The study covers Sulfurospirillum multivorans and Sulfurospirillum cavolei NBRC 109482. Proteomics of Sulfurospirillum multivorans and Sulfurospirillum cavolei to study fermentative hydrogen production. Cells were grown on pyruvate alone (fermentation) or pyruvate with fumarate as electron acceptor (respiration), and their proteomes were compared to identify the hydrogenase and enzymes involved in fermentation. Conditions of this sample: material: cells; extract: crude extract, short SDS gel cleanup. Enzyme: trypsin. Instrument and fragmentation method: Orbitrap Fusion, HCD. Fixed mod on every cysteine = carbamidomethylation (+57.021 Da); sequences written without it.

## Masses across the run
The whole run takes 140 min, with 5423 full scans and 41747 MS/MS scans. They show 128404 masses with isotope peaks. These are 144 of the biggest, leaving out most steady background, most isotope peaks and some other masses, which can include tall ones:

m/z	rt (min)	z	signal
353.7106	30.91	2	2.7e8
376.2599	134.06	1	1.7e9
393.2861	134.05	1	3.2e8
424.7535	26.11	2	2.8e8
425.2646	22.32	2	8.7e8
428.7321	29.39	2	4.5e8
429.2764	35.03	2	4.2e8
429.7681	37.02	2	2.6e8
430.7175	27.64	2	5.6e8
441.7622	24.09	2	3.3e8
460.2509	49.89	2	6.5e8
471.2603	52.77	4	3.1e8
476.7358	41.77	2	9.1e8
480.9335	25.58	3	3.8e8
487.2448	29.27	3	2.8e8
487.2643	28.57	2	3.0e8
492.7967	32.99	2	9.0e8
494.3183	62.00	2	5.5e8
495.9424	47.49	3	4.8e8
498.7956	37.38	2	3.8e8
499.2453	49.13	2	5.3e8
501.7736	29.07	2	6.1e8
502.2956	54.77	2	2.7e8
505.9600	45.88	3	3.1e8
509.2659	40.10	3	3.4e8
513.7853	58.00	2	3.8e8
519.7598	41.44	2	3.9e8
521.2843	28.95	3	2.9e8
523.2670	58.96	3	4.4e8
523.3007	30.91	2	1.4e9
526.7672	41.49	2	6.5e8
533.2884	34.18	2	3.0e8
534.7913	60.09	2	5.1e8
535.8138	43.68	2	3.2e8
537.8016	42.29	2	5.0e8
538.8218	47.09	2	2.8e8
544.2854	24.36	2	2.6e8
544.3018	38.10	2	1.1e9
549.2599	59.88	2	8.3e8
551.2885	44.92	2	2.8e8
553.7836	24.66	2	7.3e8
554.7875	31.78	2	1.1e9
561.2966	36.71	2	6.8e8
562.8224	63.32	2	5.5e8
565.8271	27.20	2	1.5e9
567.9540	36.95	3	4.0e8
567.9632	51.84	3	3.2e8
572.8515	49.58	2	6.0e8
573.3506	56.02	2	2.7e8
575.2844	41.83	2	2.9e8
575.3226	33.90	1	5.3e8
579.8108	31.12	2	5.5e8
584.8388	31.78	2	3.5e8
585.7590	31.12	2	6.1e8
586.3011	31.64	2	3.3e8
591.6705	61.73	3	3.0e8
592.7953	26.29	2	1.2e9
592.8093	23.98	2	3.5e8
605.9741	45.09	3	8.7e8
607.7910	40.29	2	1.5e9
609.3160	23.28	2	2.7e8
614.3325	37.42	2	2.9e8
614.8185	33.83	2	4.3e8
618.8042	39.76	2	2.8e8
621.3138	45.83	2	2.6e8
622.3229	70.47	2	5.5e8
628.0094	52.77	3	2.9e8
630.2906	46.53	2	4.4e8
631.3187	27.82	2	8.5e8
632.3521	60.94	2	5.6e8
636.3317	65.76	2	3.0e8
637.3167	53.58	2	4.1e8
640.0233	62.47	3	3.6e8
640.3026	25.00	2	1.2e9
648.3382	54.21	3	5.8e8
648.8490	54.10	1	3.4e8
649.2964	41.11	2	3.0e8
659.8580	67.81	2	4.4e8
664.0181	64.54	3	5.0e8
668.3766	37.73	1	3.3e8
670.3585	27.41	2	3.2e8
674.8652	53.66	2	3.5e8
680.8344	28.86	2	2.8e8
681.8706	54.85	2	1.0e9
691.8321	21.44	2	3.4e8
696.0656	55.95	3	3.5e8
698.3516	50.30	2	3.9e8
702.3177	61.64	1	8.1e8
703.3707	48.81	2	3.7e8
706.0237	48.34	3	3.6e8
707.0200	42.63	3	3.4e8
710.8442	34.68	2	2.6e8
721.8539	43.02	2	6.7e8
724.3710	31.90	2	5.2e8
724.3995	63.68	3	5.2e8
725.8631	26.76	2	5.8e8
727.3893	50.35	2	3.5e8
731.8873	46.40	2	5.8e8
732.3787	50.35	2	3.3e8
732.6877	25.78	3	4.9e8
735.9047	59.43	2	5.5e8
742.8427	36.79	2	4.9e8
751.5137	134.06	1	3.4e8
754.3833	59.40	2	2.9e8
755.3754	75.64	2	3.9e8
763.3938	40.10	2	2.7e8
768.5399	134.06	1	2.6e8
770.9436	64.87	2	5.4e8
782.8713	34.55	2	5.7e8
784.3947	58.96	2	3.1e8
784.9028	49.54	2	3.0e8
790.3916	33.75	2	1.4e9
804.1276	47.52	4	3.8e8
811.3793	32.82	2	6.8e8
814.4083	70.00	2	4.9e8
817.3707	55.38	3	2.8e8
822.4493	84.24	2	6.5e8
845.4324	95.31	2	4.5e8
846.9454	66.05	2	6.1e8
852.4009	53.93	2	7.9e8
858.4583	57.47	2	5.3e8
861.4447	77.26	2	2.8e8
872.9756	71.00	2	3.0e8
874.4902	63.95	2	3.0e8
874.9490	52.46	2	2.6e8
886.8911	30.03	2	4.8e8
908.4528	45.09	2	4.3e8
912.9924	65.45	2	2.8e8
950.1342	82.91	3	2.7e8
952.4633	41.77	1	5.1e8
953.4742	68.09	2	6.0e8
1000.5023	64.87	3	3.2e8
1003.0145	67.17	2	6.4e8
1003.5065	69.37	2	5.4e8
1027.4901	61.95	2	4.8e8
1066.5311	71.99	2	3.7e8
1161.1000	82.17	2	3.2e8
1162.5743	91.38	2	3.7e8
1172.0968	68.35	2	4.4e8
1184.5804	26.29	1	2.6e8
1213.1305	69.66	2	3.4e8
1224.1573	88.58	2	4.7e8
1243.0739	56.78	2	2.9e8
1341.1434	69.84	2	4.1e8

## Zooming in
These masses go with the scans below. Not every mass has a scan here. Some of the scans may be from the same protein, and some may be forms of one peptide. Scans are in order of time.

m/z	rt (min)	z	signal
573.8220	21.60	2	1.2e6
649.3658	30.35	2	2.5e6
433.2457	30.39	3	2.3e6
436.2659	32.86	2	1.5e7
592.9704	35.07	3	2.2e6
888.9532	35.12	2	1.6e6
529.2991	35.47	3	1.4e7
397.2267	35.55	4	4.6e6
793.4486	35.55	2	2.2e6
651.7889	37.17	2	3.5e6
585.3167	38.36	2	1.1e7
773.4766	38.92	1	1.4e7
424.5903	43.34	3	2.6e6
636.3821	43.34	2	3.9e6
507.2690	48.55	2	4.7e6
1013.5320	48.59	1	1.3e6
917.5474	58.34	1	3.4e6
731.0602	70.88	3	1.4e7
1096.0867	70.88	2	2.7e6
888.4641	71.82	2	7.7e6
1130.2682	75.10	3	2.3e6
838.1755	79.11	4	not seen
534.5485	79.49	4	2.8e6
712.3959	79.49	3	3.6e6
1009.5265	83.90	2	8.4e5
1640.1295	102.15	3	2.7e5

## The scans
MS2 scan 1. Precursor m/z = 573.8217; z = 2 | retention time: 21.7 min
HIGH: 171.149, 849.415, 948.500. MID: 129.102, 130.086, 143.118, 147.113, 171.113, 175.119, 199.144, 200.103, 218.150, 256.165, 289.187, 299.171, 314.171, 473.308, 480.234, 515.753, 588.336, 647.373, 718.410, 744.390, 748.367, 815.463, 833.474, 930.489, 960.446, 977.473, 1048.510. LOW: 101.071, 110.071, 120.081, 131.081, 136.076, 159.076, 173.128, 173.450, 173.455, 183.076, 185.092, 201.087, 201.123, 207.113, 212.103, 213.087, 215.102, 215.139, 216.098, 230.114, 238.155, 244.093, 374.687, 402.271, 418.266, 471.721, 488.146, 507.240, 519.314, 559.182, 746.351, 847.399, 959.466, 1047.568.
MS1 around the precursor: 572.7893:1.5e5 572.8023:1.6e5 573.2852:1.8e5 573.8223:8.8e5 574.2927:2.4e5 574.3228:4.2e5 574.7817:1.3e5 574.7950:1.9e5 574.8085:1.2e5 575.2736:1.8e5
Leading candidate: VVDNTKTIEK (0.65)
Peak labels: 129.10 y1-H2O; 130.09 y1-NH3; 147.11 y1; 171.15 a2; 199.14 b2; 314.17 b3; 815.46 y7-H2O; 833.47 y7; 930.49 y8-H2O; 948.50 y8; 1047.57 y9
Probable second peptide in the scan: VAQTCDALAAK, 2+, precursor 574.29. Ions: 171.11 b2; 218.15 y2; 289.19 y3; 299.17 b3; 402.27 y4; 473.31 y5; 588.34 y6; 748.37 y7; 849.42 y8; 977.47 y9; 1048.51 y10

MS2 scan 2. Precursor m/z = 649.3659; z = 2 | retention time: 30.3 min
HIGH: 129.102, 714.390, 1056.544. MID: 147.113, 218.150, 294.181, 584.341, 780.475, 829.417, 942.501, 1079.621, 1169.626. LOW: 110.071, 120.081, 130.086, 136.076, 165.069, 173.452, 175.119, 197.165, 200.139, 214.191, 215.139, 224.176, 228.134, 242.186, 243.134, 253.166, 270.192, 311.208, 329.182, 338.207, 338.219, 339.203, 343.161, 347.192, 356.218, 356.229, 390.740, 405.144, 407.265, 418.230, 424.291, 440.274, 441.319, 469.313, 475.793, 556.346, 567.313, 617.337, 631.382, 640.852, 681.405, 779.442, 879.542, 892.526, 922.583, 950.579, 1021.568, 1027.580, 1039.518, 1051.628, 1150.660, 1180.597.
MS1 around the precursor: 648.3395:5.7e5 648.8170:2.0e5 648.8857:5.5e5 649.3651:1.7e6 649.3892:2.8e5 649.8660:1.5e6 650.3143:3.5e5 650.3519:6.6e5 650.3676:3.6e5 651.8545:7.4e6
Leading candidate: KINIDPNSGAIR (0.99)
Peak labels: 175.12 y1; 200.14 internal IN-CO; 214.19 a2; 224.18 b2-H2O; 228.13 internal IN; 242.19 b2; 270.19 y2-H2O; 329.18 internal SGAI; 338.22 b3-H2O; 339.20 b3-NH3; 343.16 internal NID; 356.23 b3; 441.32 a4; 469.31 b4; 556.35 a5; 567.31 b5-NH3; 584.34 b5; 617.34 y6; 640.85 p-NH3^2; 714.39 y7; 829.42 y8; 942.50 y9; 1039.52 y10-NH3; 1056.54 y10; 1169.63 y11

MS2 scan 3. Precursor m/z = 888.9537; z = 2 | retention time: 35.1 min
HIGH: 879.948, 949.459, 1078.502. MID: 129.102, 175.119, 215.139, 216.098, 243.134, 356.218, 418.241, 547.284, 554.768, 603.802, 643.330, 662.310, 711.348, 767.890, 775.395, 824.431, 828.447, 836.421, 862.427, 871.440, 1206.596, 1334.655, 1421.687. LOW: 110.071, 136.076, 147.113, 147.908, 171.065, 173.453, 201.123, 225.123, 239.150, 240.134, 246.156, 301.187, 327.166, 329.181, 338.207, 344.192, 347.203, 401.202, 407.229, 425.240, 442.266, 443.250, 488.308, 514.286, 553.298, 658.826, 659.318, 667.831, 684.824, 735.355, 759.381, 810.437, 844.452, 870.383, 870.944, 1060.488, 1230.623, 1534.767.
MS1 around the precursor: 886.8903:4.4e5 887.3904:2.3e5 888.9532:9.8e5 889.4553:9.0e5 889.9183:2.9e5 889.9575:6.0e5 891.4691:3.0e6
Leading candidate: ELLSQKESSLDEATAR (0.99)
Peak labels: 175.12 y1; 201.12 internal LS; 215.14 a2; 216.10 internal SQ; 225.12 b2-H2O; 243.13 b2; 246.16 y2; 329.18 internal LSQ; 338.21 b3-H2O; 344.19 internal SQK; 347.20 y3; 356.22 b3; 418.24 y4; 425.24 b4-H2O; 442.27 internal LLSQ; 443.25 b4; 547.28 y5; 553.30 b5-H2O; 603.80 y11^2; 658.83 y12-H2O^2; 659.32 y12-NH3^2; 662.31 y6; 667.83 y12^2; 711.35 y13^2; 759.38 y14-NH3^2; 767.89 y14^2; 775.40 y7; 810.44 b7-H2O; 824.43 y15^2; 828.45 b7; 862.43 y8; 879.95 p-H2O^2; 949.46 y9; 1060.49 y10-H2O; 1078.50 y10; 1206.60 y11; 1230.62 b11; 1334.66 y12; 1421.69 y13; 1534.77 y14

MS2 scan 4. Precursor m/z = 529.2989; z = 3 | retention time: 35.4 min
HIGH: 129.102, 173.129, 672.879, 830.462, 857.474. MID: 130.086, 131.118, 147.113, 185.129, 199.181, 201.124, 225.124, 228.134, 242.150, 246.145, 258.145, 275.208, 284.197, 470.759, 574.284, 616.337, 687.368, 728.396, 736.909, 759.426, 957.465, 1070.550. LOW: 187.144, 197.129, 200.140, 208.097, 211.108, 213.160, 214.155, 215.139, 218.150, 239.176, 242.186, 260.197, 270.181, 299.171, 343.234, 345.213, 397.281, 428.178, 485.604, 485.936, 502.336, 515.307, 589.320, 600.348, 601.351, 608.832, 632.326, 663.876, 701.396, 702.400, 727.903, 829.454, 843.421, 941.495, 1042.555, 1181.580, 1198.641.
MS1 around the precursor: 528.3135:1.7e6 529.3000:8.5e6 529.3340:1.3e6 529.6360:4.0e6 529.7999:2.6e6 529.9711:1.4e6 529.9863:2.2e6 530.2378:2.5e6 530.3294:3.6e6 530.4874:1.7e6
Leading candidate: LQLSDREIENLKK (0.90)
Peak labels: 129.10 y1-H2O; 130.09 y1-NH3; 147.11 y1; 214.16 a2; 225.12 b2-NH3; 242.15 b2; 275.21 y2; 502.34 y4; 515.31 y8^2; 616.34 y10^2; 663.88 y11-H2O^2; 672.88 y11^2; 727.90 y12-H2O^2; 728.40 y12-NH3^2; 736.91 y12^2; 1181.58 b10-NH3

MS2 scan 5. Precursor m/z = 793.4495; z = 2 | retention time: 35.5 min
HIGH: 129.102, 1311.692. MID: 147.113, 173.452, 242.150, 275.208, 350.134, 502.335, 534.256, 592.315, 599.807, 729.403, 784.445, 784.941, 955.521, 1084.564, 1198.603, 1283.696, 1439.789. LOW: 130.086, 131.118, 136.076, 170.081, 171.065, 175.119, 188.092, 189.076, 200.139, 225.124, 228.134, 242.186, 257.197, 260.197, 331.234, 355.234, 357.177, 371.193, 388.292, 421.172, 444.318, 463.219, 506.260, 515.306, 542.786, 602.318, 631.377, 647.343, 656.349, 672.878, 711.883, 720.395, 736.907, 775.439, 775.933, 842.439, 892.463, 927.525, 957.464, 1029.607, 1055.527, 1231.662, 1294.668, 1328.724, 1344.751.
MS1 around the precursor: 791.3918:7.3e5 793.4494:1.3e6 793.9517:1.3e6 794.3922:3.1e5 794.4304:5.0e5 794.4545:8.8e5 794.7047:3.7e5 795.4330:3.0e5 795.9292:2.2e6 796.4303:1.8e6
Same neutral mass as scan 4, in a different charge state and at about the same time. Shared peaks include scan 4's b2, y1, y2, y4, y8^2, y11^2 and y12^2.
Leading candidate: LQLSDREIENLKK (0.99)
Peak labels: 129.10 y1-H2O; 130.09 y1-NH3; 147.11 y1; 200.14 internal NL-CO; 225.12 b2-NH3; 228.13 internal NL; 242.15 b2; 242.19 internal LK; 257.20 y2-H2O; 275.21 y2; 355.23 b3; 357.18 internal IEN; 388.29 y3; 502.34 y4; 515.31 y8^2; 542.79 b9^2; 599.81 b10^2; 631.38 y5; 647.34 b11-H2O^2; 656.35 b11^2; 672.88 y11^2; 711.88 b12-NH3^2; 720.40 b12^2; 736.91 y12^2; 784.45 p-H2O^2; 784.94 p-NH3^2; 842.44 b7; 927.53 a8; 955.52 b8; 1029.61 y8; 1084.56 b9; 1198.60 b10; 1231.66 y10; 1283.70 a11; 1294.67 b11-NH3; 1311.69 b11; 1344.75 y11; 1439.79 b12

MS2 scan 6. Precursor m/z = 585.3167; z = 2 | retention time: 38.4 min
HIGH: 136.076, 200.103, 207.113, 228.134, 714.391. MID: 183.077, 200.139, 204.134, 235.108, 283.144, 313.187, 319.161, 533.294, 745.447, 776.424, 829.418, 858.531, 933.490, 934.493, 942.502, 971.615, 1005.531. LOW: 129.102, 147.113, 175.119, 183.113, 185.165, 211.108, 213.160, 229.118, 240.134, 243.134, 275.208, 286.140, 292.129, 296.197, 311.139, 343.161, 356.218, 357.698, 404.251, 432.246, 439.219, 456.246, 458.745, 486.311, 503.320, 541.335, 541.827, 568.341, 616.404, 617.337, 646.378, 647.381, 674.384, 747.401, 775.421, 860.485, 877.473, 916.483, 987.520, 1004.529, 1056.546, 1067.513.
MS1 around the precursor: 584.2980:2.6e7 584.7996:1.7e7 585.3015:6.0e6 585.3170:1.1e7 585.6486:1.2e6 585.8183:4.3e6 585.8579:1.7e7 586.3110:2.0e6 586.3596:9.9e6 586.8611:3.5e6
Compared with scan 2, the neutral mass is about 128.10 Da lighter. The peaks in common include that scan's y1, y6, y7, y8, y9 and y10. Moved by the same mass: scan 2's b3 to 228.13 (b2 here), b5 to 456.25 (b4 here).
Leading candidate: INIDPNSGAIR (0.99)
Peak labels: 175.12 y1; 200.14 a2; 211.11 b2-NH3; 228.13 b2; 343.16 internal NID; 357.70 y7^2; 439.22 b4-NH3; 456.25 b4; 617.34 y6; 714.39 y7; 829.42 y8; 942.50 y9; 1056.55 y10
Probable second peptide in the scan: YAGTELTLDGK, 2+, precursor 584.30. Ions: 147.11 y1; 204.13 y2; 235.11 b2; 292.13 b3; 319.16 y3; 432.25 y4; 533.29 y5; 646.38 y6; 775.42 y7; 933.49 y9; 1004.53 y10

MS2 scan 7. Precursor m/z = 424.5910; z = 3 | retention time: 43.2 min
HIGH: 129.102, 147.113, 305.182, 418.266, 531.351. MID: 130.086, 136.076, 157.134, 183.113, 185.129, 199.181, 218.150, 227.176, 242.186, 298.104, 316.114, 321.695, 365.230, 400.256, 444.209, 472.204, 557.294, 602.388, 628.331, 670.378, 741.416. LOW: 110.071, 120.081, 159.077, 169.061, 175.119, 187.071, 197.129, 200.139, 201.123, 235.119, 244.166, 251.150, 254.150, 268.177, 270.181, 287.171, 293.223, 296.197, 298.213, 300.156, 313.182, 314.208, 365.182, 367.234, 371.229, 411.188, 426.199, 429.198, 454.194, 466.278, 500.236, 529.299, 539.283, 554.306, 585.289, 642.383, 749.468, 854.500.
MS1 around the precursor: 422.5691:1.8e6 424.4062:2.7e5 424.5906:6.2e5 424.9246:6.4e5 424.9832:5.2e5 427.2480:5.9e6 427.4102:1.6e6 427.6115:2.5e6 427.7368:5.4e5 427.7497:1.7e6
Leading candidate: LKEGELALLSAK (0.99)
Peak labels: 129.10 y1-H2O; 130.09 y1-NH3; 147.11 y1; 157.13 internal LA-CO; 159.08 internal SA; 169.06 internal EG-H2O; 185.13 internal LA; 187.07 internal EG; 199.18 internal LL-CO; 200.14 y2-H2O; 201.12 y2-NH3; 218.15 y2; 227.18 internal LL; 242.19 b2; 287.17 y3-H2O; 296.20 internal LLS-H2O; 298.10 internal EGE-H2O; 298.21 internal LAL; 300.16 internal GEL; 305.18 y3; 314.21 internal LLS; 316.11 internal EGE; 371.23 b3; 400.26 y4-H2O; 418.27 y4; 429.20 internal EGEL; 444.21 internal KEGE; 529.30 a5; 531.35 y5; 539.28 b5-H2O; 557.29 b5; 602.39 y6; 642.38 a6; 670.38 b6; 741.42 b7; 854.50 b8

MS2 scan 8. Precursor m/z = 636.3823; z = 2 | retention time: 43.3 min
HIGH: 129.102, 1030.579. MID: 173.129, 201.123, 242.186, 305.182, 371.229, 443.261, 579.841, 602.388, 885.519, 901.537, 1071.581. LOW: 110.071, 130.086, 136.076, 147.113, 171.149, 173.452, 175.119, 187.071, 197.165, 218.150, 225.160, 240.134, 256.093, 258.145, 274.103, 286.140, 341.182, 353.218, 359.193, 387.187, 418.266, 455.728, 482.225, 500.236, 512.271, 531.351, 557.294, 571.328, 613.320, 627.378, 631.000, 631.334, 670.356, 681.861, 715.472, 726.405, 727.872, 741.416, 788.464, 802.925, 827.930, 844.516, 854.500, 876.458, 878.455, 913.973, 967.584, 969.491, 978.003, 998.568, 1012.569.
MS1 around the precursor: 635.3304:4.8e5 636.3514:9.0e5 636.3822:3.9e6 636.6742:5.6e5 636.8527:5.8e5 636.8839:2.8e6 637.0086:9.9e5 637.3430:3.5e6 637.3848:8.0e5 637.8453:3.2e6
The same neutral mass as scan 7, at another charge and at about the same time. Shared peaks include that scan's b7, b8, y1, y2, y3, y4, y5 and y6.
Leading candidate: LKEGELALLSAK (0.99)
Peak labels: 129.10 y1-H2O; 130.09 y1-NH3; 147.11 y1; 187.07 internal EG; 201.12 y2-NH3; 218.15 y2; 225.16 b2-NH3; 240.13 internal KE-H2O; 242.19 b2; 258.15 internal KE; 305.18 y3; 353.22 b3-H2O; 371.23 b3; 418.27 y4; 531.35 y5; 557.29 b5; 571.33 y11-NH3^2; 579.84 y11^2; 602.39 y6; 627.38 p-H2O^2; 715.47 y7; 741.42 b7; 844.52 y8; 854.50 b8; 901.54 y9; 967.58 b9; 1012.57 y10-H2O; 1030.58 y10

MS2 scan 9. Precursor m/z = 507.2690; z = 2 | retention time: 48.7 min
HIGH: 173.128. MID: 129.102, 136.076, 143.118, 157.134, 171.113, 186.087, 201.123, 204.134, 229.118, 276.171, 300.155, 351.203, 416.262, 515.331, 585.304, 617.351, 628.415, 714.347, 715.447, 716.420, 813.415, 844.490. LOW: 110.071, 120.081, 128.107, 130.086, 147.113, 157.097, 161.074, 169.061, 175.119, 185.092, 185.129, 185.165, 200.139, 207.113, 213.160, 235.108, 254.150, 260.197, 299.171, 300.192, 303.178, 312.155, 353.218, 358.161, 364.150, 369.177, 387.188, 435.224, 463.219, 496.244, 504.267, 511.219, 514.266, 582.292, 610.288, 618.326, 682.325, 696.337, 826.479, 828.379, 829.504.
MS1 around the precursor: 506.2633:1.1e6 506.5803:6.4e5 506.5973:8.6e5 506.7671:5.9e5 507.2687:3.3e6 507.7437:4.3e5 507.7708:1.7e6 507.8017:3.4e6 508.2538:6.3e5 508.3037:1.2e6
Leading candidate: SIVEAYFKG (0.99)
Peak labels: 120.08 F immonium; 136.08 Y immonium; 173.13 a2; 201.12 b2; 204.13 y2; 300.16 internal VEA; 300.19 b3; 351.20 y3; 364.15 internal EAY; 463.22 internal VEAY; 511.22 internal EAYF; 514.27 y4; 585.30 y5; 696.34 y6-H2O; 714.35 y6; 813.42 y7

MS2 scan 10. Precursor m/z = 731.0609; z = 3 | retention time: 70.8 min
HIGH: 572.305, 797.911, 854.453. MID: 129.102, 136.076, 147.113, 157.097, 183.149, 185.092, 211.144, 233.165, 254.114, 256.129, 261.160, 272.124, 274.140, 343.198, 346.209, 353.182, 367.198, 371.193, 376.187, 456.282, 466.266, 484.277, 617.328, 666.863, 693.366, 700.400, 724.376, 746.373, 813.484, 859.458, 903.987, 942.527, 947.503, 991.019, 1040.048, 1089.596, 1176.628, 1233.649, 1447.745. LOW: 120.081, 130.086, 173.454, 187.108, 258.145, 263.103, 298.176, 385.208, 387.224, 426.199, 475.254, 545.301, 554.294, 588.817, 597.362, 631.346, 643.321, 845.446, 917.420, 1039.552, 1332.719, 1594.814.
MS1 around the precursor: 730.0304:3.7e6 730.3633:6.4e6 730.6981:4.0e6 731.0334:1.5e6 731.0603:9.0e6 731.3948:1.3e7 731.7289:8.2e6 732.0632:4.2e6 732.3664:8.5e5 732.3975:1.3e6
Leading candidate: LPSSVLFDVGSFELKPEAQK (0.99)
Peak labels: 120.08 F immonium; 129.10 y1-H2O; 130.09 y1-NH3; 147.11 y1; 157.10 internal VG; 183.15 a2; 185.09 internal PS; 187.11 internal SV; 211.14 b2; 233.17 internal LF-CO; 254.11 internal PSS-H2O; 256.13 internal SSV-H2O; 258.15 y2-NH3; 261.16 internal LF; 263.10 internal FD; 272.12 internal PSS; 274.14 internal SSV; 298.18 b3; 346.21 y3; 367.20 b4-H2O; 371.19 internal PSSV; 376.19 internal LFD; 385.21 b4; 387.22 internal SSVL; 426.20 internal PEAQ; 456.28 a5; 466.27 b5-H2O; 475.25 y4; 484.28 b5; 545.30 y9^2; 554.29 y5-H2O; 572.31 y5; 588.82 y10^2; 597.36 b6; 617.33 y11^2; 631.35 internal PSSVLF; 666.86 y12^2; 693.37 y19^3; 700.40 y6; 724.38 y13^2; 797.91 y14^2; 813.48 y7; 845.45 y15-H2O^2; 854.45 y15^2; 859.46 b8; 903.99 y16^2; 942.53 y8; 947.50 y17^2; 991.02 y18^2; 1039.55 y19^2; 1040.05 y19^2 M+1; 1089.60 y9; 1176.63 y10; 1233.65 y11; 1332.72 y12; 1447.75 y13; 1594.81 y14

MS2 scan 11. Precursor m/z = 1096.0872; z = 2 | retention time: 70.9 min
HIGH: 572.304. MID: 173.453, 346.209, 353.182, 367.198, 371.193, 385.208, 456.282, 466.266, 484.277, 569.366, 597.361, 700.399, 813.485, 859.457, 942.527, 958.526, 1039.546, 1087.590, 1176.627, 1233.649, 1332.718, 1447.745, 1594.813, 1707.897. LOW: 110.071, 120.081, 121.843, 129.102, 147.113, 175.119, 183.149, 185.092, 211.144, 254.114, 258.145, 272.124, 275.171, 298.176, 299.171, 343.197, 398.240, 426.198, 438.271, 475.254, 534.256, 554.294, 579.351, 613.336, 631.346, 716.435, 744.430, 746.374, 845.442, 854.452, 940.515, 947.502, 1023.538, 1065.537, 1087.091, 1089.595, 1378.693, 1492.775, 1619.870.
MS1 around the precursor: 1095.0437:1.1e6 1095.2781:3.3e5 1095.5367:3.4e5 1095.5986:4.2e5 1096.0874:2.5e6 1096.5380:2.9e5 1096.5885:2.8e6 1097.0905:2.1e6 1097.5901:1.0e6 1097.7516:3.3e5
The same neutral mass as scan 10, at another charge and at about the same time. The peaks in common include that scan's y10, y11, y12, y13, y14, y15^2, y17^2 and y19^2.
Leading candidate: LPSSVLFDVGSFELKPEAQK (0.99)
Peak labels: 120.08 F immonium; 129.10 y1-H2O; 147.11 y1; 183.15 a2; 185.09 internal PS; 211.14 b2; 254.11 internal PSS-H2O; 258.15 y2-NH3; 272.12 internal PSS; 275.17 y2; 298.18 b3; 346.21 y3; 367.20 b4-H2O; 371.19 internal PSSV; 385.21 b4; 426.20 internal PEAQ; 456.28 a5; 466.27 b5-H2O; 475.25 y4; 484.28 b5; 554.29 y5-H2O; 569.37 a6; 572.30 y5; 579.35 b6-H2O; 597.36 b6; 631.35 internal PSSVLF; 700.40 y6; 716.44 a7; 744.43 b7; 813.49 y7; 845.44 y15-H2O^2; 854.45 y15^2; 859.46 b8; 940.52 b9-H2O; 942.53 y8; 947.50 y17^2; 958.53 b9; 1039.55 y19^2; 1087.09 p-H2O^2; 1087.59 p-H2O^2 M+1; 1089.60 y9; 1176.63 y10; 1233.65 y11; 1332.72 y12; 1378.69 b13; 1447.75 y13; 1594.81 y14; 1619.87 b15; 1707.90 y15

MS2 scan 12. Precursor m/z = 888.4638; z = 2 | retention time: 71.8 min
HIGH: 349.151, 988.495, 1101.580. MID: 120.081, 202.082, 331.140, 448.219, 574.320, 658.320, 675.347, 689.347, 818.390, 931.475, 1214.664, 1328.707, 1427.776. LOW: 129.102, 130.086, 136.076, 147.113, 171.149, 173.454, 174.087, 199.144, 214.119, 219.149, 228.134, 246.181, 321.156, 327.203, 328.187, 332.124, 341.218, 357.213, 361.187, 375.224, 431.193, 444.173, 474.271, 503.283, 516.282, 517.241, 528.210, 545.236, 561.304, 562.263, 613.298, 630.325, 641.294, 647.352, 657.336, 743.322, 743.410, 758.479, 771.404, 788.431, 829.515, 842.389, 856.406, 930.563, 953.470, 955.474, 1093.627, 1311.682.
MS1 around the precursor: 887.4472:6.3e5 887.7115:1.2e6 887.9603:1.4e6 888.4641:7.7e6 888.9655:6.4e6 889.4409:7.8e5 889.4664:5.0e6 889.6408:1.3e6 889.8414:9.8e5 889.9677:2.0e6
Leading candidate: NSFVNLLGLEDAQEVK (0.99)
Peak labels: 120.08 F immonium; 129.10 y1-H2O; 130.09 y1-NH3; 147.11 y1; 174.09 a2; 202.08 b2; 214.12 internal VN; 228.13 internal NL; 246.18 y2; 321.16 a3; 327.20 internal VNL; 331.14 b3-H2O; 332.12 b3-NH3; 341.22 internal NLL; 349.15 b3; 357.21 y3-H2O; 361.19 internal FVN; 375.22 y3; 431.19 b4-NH3; 444.17 internal EDAQ; 448.22 b4; 474.27 internal FVNL; 503.28 y4; 545.24 b5-NH3; 562.26 b5; 574.32 y5; 647.35 a6; 657.34 b6-H2O; 658.32 b6-NH3; 675.35 b6; 689.35 y6; 771.40 b7-NH3; 788.43 b7; 818.39 y7; 931.48 y8; 988.50 y9; 1101.58 y10; 1214.66 y11; 1311.68 y12-NH3; 1328.71 y12; 1427.78 y13

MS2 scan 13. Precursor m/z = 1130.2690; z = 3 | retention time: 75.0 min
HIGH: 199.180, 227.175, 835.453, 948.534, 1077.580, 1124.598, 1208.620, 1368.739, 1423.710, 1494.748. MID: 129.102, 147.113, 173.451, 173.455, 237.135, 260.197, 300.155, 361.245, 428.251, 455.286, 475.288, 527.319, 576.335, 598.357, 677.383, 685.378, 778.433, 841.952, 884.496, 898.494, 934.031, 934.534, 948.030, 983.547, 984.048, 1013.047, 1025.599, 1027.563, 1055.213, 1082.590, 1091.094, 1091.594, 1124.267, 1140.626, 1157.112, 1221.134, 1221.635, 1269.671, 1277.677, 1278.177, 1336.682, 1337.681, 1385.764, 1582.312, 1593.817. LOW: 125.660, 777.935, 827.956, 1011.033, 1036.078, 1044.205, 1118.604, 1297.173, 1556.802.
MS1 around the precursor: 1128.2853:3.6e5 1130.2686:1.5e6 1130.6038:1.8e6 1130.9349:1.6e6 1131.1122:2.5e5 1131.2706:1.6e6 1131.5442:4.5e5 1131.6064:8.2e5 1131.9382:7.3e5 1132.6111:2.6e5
Leading candidate: LLLDTELARDEVKGELVASQMELGTTTNTLK (0.99)
Peak labels: 129.10 y1-H2O; 147.11 y1; 199.18 a2; 227.18 b2; 260.20 y2; 300.16 internal GEL; 361.25 y3; 428.25 internal KGEL; 455.29 b4; 475.29 y4; 576.34 y5; 677.38 y6; 685.38 b6; 778.43 y7; 835.45 y8; 841.95 b15^2; 898.49 b16^2; 948.03 b17^2; 948.53 y9; 983.55 b18^2; 984.05 b18^2 M+1; 1011.03 y19^2; 1025.60 b9; 1077.58 y10; 1091.09 b20^2; 1091.59 b20^2 M+1; 1124.27 p-H2O^3; 1124.60 p-NH3^3; 1140.63 b10; 1208.62 y11; 1221.13 b22^2; 1221.64 b22^2 M+1; 1269.67 b11; 1277.68 b23^2; 1278.18 b23^2 M+1; 1297.17 b24-H2O^2; 1336.68 y12; 1337.68 y12 M+1; 1368.74 b12; 1423.71 y13; 1494.75 y14; 1556.80 b29-NH3^2; 1593.82 y15

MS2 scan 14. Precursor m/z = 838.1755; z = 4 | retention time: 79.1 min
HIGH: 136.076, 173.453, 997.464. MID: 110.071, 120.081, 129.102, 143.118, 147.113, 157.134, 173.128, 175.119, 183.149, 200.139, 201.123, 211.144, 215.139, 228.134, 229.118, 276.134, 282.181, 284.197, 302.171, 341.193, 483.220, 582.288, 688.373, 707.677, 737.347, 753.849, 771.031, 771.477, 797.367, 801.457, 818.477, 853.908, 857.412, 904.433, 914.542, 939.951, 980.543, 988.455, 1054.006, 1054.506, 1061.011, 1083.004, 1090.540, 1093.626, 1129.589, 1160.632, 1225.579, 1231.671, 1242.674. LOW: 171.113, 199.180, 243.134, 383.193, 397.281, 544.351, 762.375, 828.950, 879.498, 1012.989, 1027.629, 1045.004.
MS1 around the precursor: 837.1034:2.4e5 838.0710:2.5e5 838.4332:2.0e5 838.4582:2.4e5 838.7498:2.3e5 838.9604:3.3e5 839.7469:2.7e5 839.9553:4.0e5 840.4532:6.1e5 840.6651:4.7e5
Leading candidate: LGLLFQVQDDIIDATLSSEEAGKPTHNDGHK picked at isotope +1 (0.99)
Peak labels: 110.07 H immonium; 120.08 F immonium; 129.10 y1-H2O; 143.12 a2; 147.11 y1; 171.11 b2; 284.20 b3; 302.17 internal TLS; 341.19 y3; 397.28 b4; 544.35 b5; 753.85 y14^2; 771.48 b7; 797.37 y15^2; 853.91 y16^2; 904.43 y17^2; 939.95 y18^2; 988.46 y19-H2O^2; 997.46 y19^2; 1045.00 y20-H2O^2; 1054.01 y20^2; 1054.51 y20^2 M+1; 1090.54 y10; 1129.59 b10; 1225.58 y23^2; 1242.67 b11

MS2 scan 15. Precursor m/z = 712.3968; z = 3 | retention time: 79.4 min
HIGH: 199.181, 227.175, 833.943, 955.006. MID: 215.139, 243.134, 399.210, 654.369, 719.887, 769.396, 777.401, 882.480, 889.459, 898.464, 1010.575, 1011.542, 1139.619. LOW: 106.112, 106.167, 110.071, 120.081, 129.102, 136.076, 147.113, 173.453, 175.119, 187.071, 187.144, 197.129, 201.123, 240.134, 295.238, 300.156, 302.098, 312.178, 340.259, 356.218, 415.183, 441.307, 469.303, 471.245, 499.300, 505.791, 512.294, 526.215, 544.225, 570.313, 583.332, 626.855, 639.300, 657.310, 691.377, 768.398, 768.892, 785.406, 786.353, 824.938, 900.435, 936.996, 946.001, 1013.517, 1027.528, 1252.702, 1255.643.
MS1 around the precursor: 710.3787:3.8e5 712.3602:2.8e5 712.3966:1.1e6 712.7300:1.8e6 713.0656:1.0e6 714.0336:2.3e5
Leading candidate: LLLELDGELEKLDAALSHR (0.99)
Peak labels: 110.07 H immonium; 175.12 y1; 187.07 internal GE; 199.18 a2; 201.12 internal LS; 215.14 internal LE-CO; 227.18 b2; 243.13 internal LE; 300.16 internal GEL; 302.10 internal DGE; 312.18 y2; 340.26 b3; 356.22 internal LLE; 399.21 y3; 415.18 internal ELDG; 441.31 a4; 469.30 b4; 471.25 internal LELD; 505.79 y9^2; 512.29 y4; 570.31 y10^2; 583.33 y5; 626.86 y11^2; 654.37 y6; 691.38 y12^2; 719.89 y13^2; 768.40 y14-H2O^2; 768.89 y14-NH3^2; 769.40 y7; 777.40 y14^2; 824.94 y15-H2O^2; 833.94 y15^2; 882.48 y8; 889.46 y16-H2O^2; 898.46 y16^2; 946.00 y17-H2O^2; 955.01 y17^2; 1010.58 y9; 1011.54 y18^2; 1139.62 y10; 1252.70 y11

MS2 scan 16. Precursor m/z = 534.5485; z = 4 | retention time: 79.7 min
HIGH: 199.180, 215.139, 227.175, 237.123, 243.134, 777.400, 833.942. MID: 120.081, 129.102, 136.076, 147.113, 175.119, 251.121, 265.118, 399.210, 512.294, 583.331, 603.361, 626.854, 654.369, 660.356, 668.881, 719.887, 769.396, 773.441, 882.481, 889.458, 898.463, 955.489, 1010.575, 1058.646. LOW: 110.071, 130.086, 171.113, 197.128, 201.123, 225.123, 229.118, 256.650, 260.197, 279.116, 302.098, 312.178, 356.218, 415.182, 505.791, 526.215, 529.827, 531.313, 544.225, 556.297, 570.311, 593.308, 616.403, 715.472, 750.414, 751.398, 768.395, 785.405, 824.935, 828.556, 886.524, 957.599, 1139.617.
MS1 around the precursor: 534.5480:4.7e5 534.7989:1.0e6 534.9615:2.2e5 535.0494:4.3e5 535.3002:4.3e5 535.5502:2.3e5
Same neutral mass as scan 15, in a different charge state and at about the same time. Shared peaks include that scan's y9^2, y10, y10^2, y11^2, y13^2, y14^2, y15^2 and y16^2.
Leading candidate: LLLELDGELEKLDAALSHR (0.99)
Peak labels: 110.07 H immonium; 175.12 y1; 199.18 a2; 201.12 internal LS; 215.14 internal LE-CO; 225.12 internal LE-H2O; 227.18 b2; 229.12 internal LD; 243.13 internal LE; 256.65 y4^2; 302.10 internal DGE; 312.18 y2; 356.22 internal LLE; 399.21 y3; 415.18 internal ELDG; 505.79 y9^2; 512.29 y4; 556.30 y15^3; 570.31 y10^2; 583.33 y5; 626.85 y11^2; 654.37 y6; 719.89 y13^2; 768.40 y14-H2O^2; 769.40 y7; 777.40 y14^2; 824.94 y15-H2O^2; 833.94 y15^2; 882.48 y8; 889.46 y16-H2O^2; 898.46 y16^2; 1010.58 y9; 1139.62 y10

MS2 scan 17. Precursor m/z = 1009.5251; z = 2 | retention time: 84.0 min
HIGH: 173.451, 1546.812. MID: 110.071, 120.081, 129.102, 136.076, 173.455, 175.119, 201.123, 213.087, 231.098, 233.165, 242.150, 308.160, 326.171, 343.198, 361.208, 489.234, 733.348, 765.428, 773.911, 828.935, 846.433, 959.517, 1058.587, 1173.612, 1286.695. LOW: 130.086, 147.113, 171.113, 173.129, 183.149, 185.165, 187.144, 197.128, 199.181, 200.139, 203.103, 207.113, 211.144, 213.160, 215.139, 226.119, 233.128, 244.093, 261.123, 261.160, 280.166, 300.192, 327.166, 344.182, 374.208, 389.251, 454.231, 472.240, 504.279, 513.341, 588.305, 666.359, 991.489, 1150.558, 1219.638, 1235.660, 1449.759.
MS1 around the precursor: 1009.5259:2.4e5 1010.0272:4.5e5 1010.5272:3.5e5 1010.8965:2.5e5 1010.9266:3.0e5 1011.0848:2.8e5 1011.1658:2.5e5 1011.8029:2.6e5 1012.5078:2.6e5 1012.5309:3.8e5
Leading candidate: ETLQPYLDVLLNDDTIR (0.99)
Peak labels: 136.08 Y immonium; 175.12 y1; 185.17 internal VL-CO; 187.14 internal TL-CO; 197.13 internal TL-H2O; 203.10 a2; 213.09 b2-H2O; 213.16 internal VL; 215.14 internal TL; 226.12 internal QP; 231.10 b2; 233.13 internal PY-CO; 242.15 internal LQ; 261.12 internal PY; 326.17 b3-H2O; 343.20 internal TLQ; 344.18 b3; 374.21 internal PYL; 389.25 y3; 454.23 b4-H2O; 472.24 b4; 489.23 internal PYLD; 504.28 y4; 588.31 internal PYLDV; 733.35 y6; 773.91 y13^2; 828.94 y14-H2O^2; 846.43 y7; 959.52 y8; 1058.59 y9; 1173.61 y10; 1286.70 y11; 1449.76 y12; 1546.81 y13

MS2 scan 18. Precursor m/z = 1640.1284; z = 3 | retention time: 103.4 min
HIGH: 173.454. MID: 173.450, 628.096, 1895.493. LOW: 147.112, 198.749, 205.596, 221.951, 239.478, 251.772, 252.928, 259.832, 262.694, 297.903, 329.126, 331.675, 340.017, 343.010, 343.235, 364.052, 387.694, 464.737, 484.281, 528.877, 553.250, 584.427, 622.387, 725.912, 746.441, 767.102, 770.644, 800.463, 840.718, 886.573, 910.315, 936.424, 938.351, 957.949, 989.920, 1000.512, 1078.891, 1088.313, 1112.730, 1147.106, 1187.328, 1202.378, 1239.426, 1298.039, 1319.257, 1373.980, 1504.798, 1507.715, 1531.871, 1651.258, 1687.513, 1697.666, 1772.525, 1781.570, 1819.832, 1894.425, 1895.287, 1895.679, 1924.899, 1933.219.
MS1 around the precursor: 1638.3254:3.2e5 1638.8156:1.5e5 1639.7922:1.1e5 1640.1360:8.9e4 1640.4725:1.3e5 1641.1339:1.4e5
Leading candidate: none found

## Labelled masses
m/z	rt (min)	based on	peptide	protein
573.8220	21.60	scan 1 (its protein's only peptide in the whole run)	VVDNTKTIEK (uncertain)	VWFA domain-containing protein (A0A2D3W6N3), if the peptide is right (rests on one peptide)
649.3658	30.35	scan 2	KINIDPNSGAIR	Outer membrane protein (A0AA86DXX5)
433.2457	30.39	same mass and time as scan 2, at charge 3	KINIDPNSGAIR	Outer membrane protein (A0AA86DXX5)
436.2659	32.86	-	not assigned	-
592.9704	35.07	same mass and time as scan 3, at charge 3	ELLSQKESSLDEATAR	Outer membrane protein (A0AA86DXX5)
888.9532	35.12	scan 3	ELLSQKESSLDEATAR	Outer membrane protein (A0AA86DXX5)
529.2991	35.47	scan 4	LQLSDREIENLKK	Outer membrane protein (A0AA86DXX5)
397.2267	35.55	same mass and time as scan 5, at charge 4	LQLSDREIENLKK	Outer membrane protein (A0AA86DXX5)
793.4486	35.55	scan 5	LQLSDREIENLKK	Outer membrane protein (A0AA86DXX5)
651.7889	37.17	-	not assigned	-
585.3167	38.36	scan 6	INIDPNSGAIR	Outer membrane protein (A0AA86DXX5)
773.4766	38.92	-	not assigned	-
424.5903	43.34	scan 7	LKEGELALLSAK	Outer membrane protein (A0AA86DXX5)
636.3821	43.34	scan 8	LKEGELALLSAK	Outer membrane protein (A0AA86DXX5)
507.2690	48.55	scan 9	SIVEAYFKG	ispA
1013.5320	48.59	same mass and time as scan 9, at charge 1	SIVEAYFKG	ispA
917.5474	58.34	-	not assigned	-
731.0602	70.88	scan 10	LPSSVLFDVGSFELKPEAQK	Outer membrane protein (A0AA86DXX5)
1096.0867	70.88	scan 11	LPSSVLFDVGSFELKPEAQK	Outer membrane protein (A0AA86DXX5)
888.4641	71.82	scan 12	NSFVNLLGLEDAQEVK	ispA
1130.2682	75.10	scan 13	LLLDTELARDEVKGELVASQMELGTTTNTLK	Outer membrane protein (A0AA86DXX5)
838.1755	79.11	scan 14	LGLLFQVQDDIIDATLSSEEAGKPTHNDGHK picked at isotope +1	ispA
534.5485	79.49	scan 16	LLLELDGELEKLDAALSHR	ispA
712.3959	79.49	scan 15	LLLELDGELEKLDAALSHR	ispA
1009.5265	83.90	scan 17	ETLQPYLDVLLNDDTIR	Outer membrane protein (A0AA86DXX5)
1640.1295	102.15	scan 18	not assigned	-

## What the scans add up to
- Scans 2, 3, 4, 5, 6, 7, 8, 10, 11, 13 and 17: 8 peptides of Outer membrane protein (SMUL_1252, A0AA86DXX5). These scans cover residues 93-164, 207-238 and 242-258 of its 357 residues.
- Scans 9, 12, 14, 15 and 16: 4 peptides of Farnesyl diphosphate synthase (ispA, A0AA86ANC0). These scans cover residues 208-254, 257-275 and 278-286 of its 286 residues.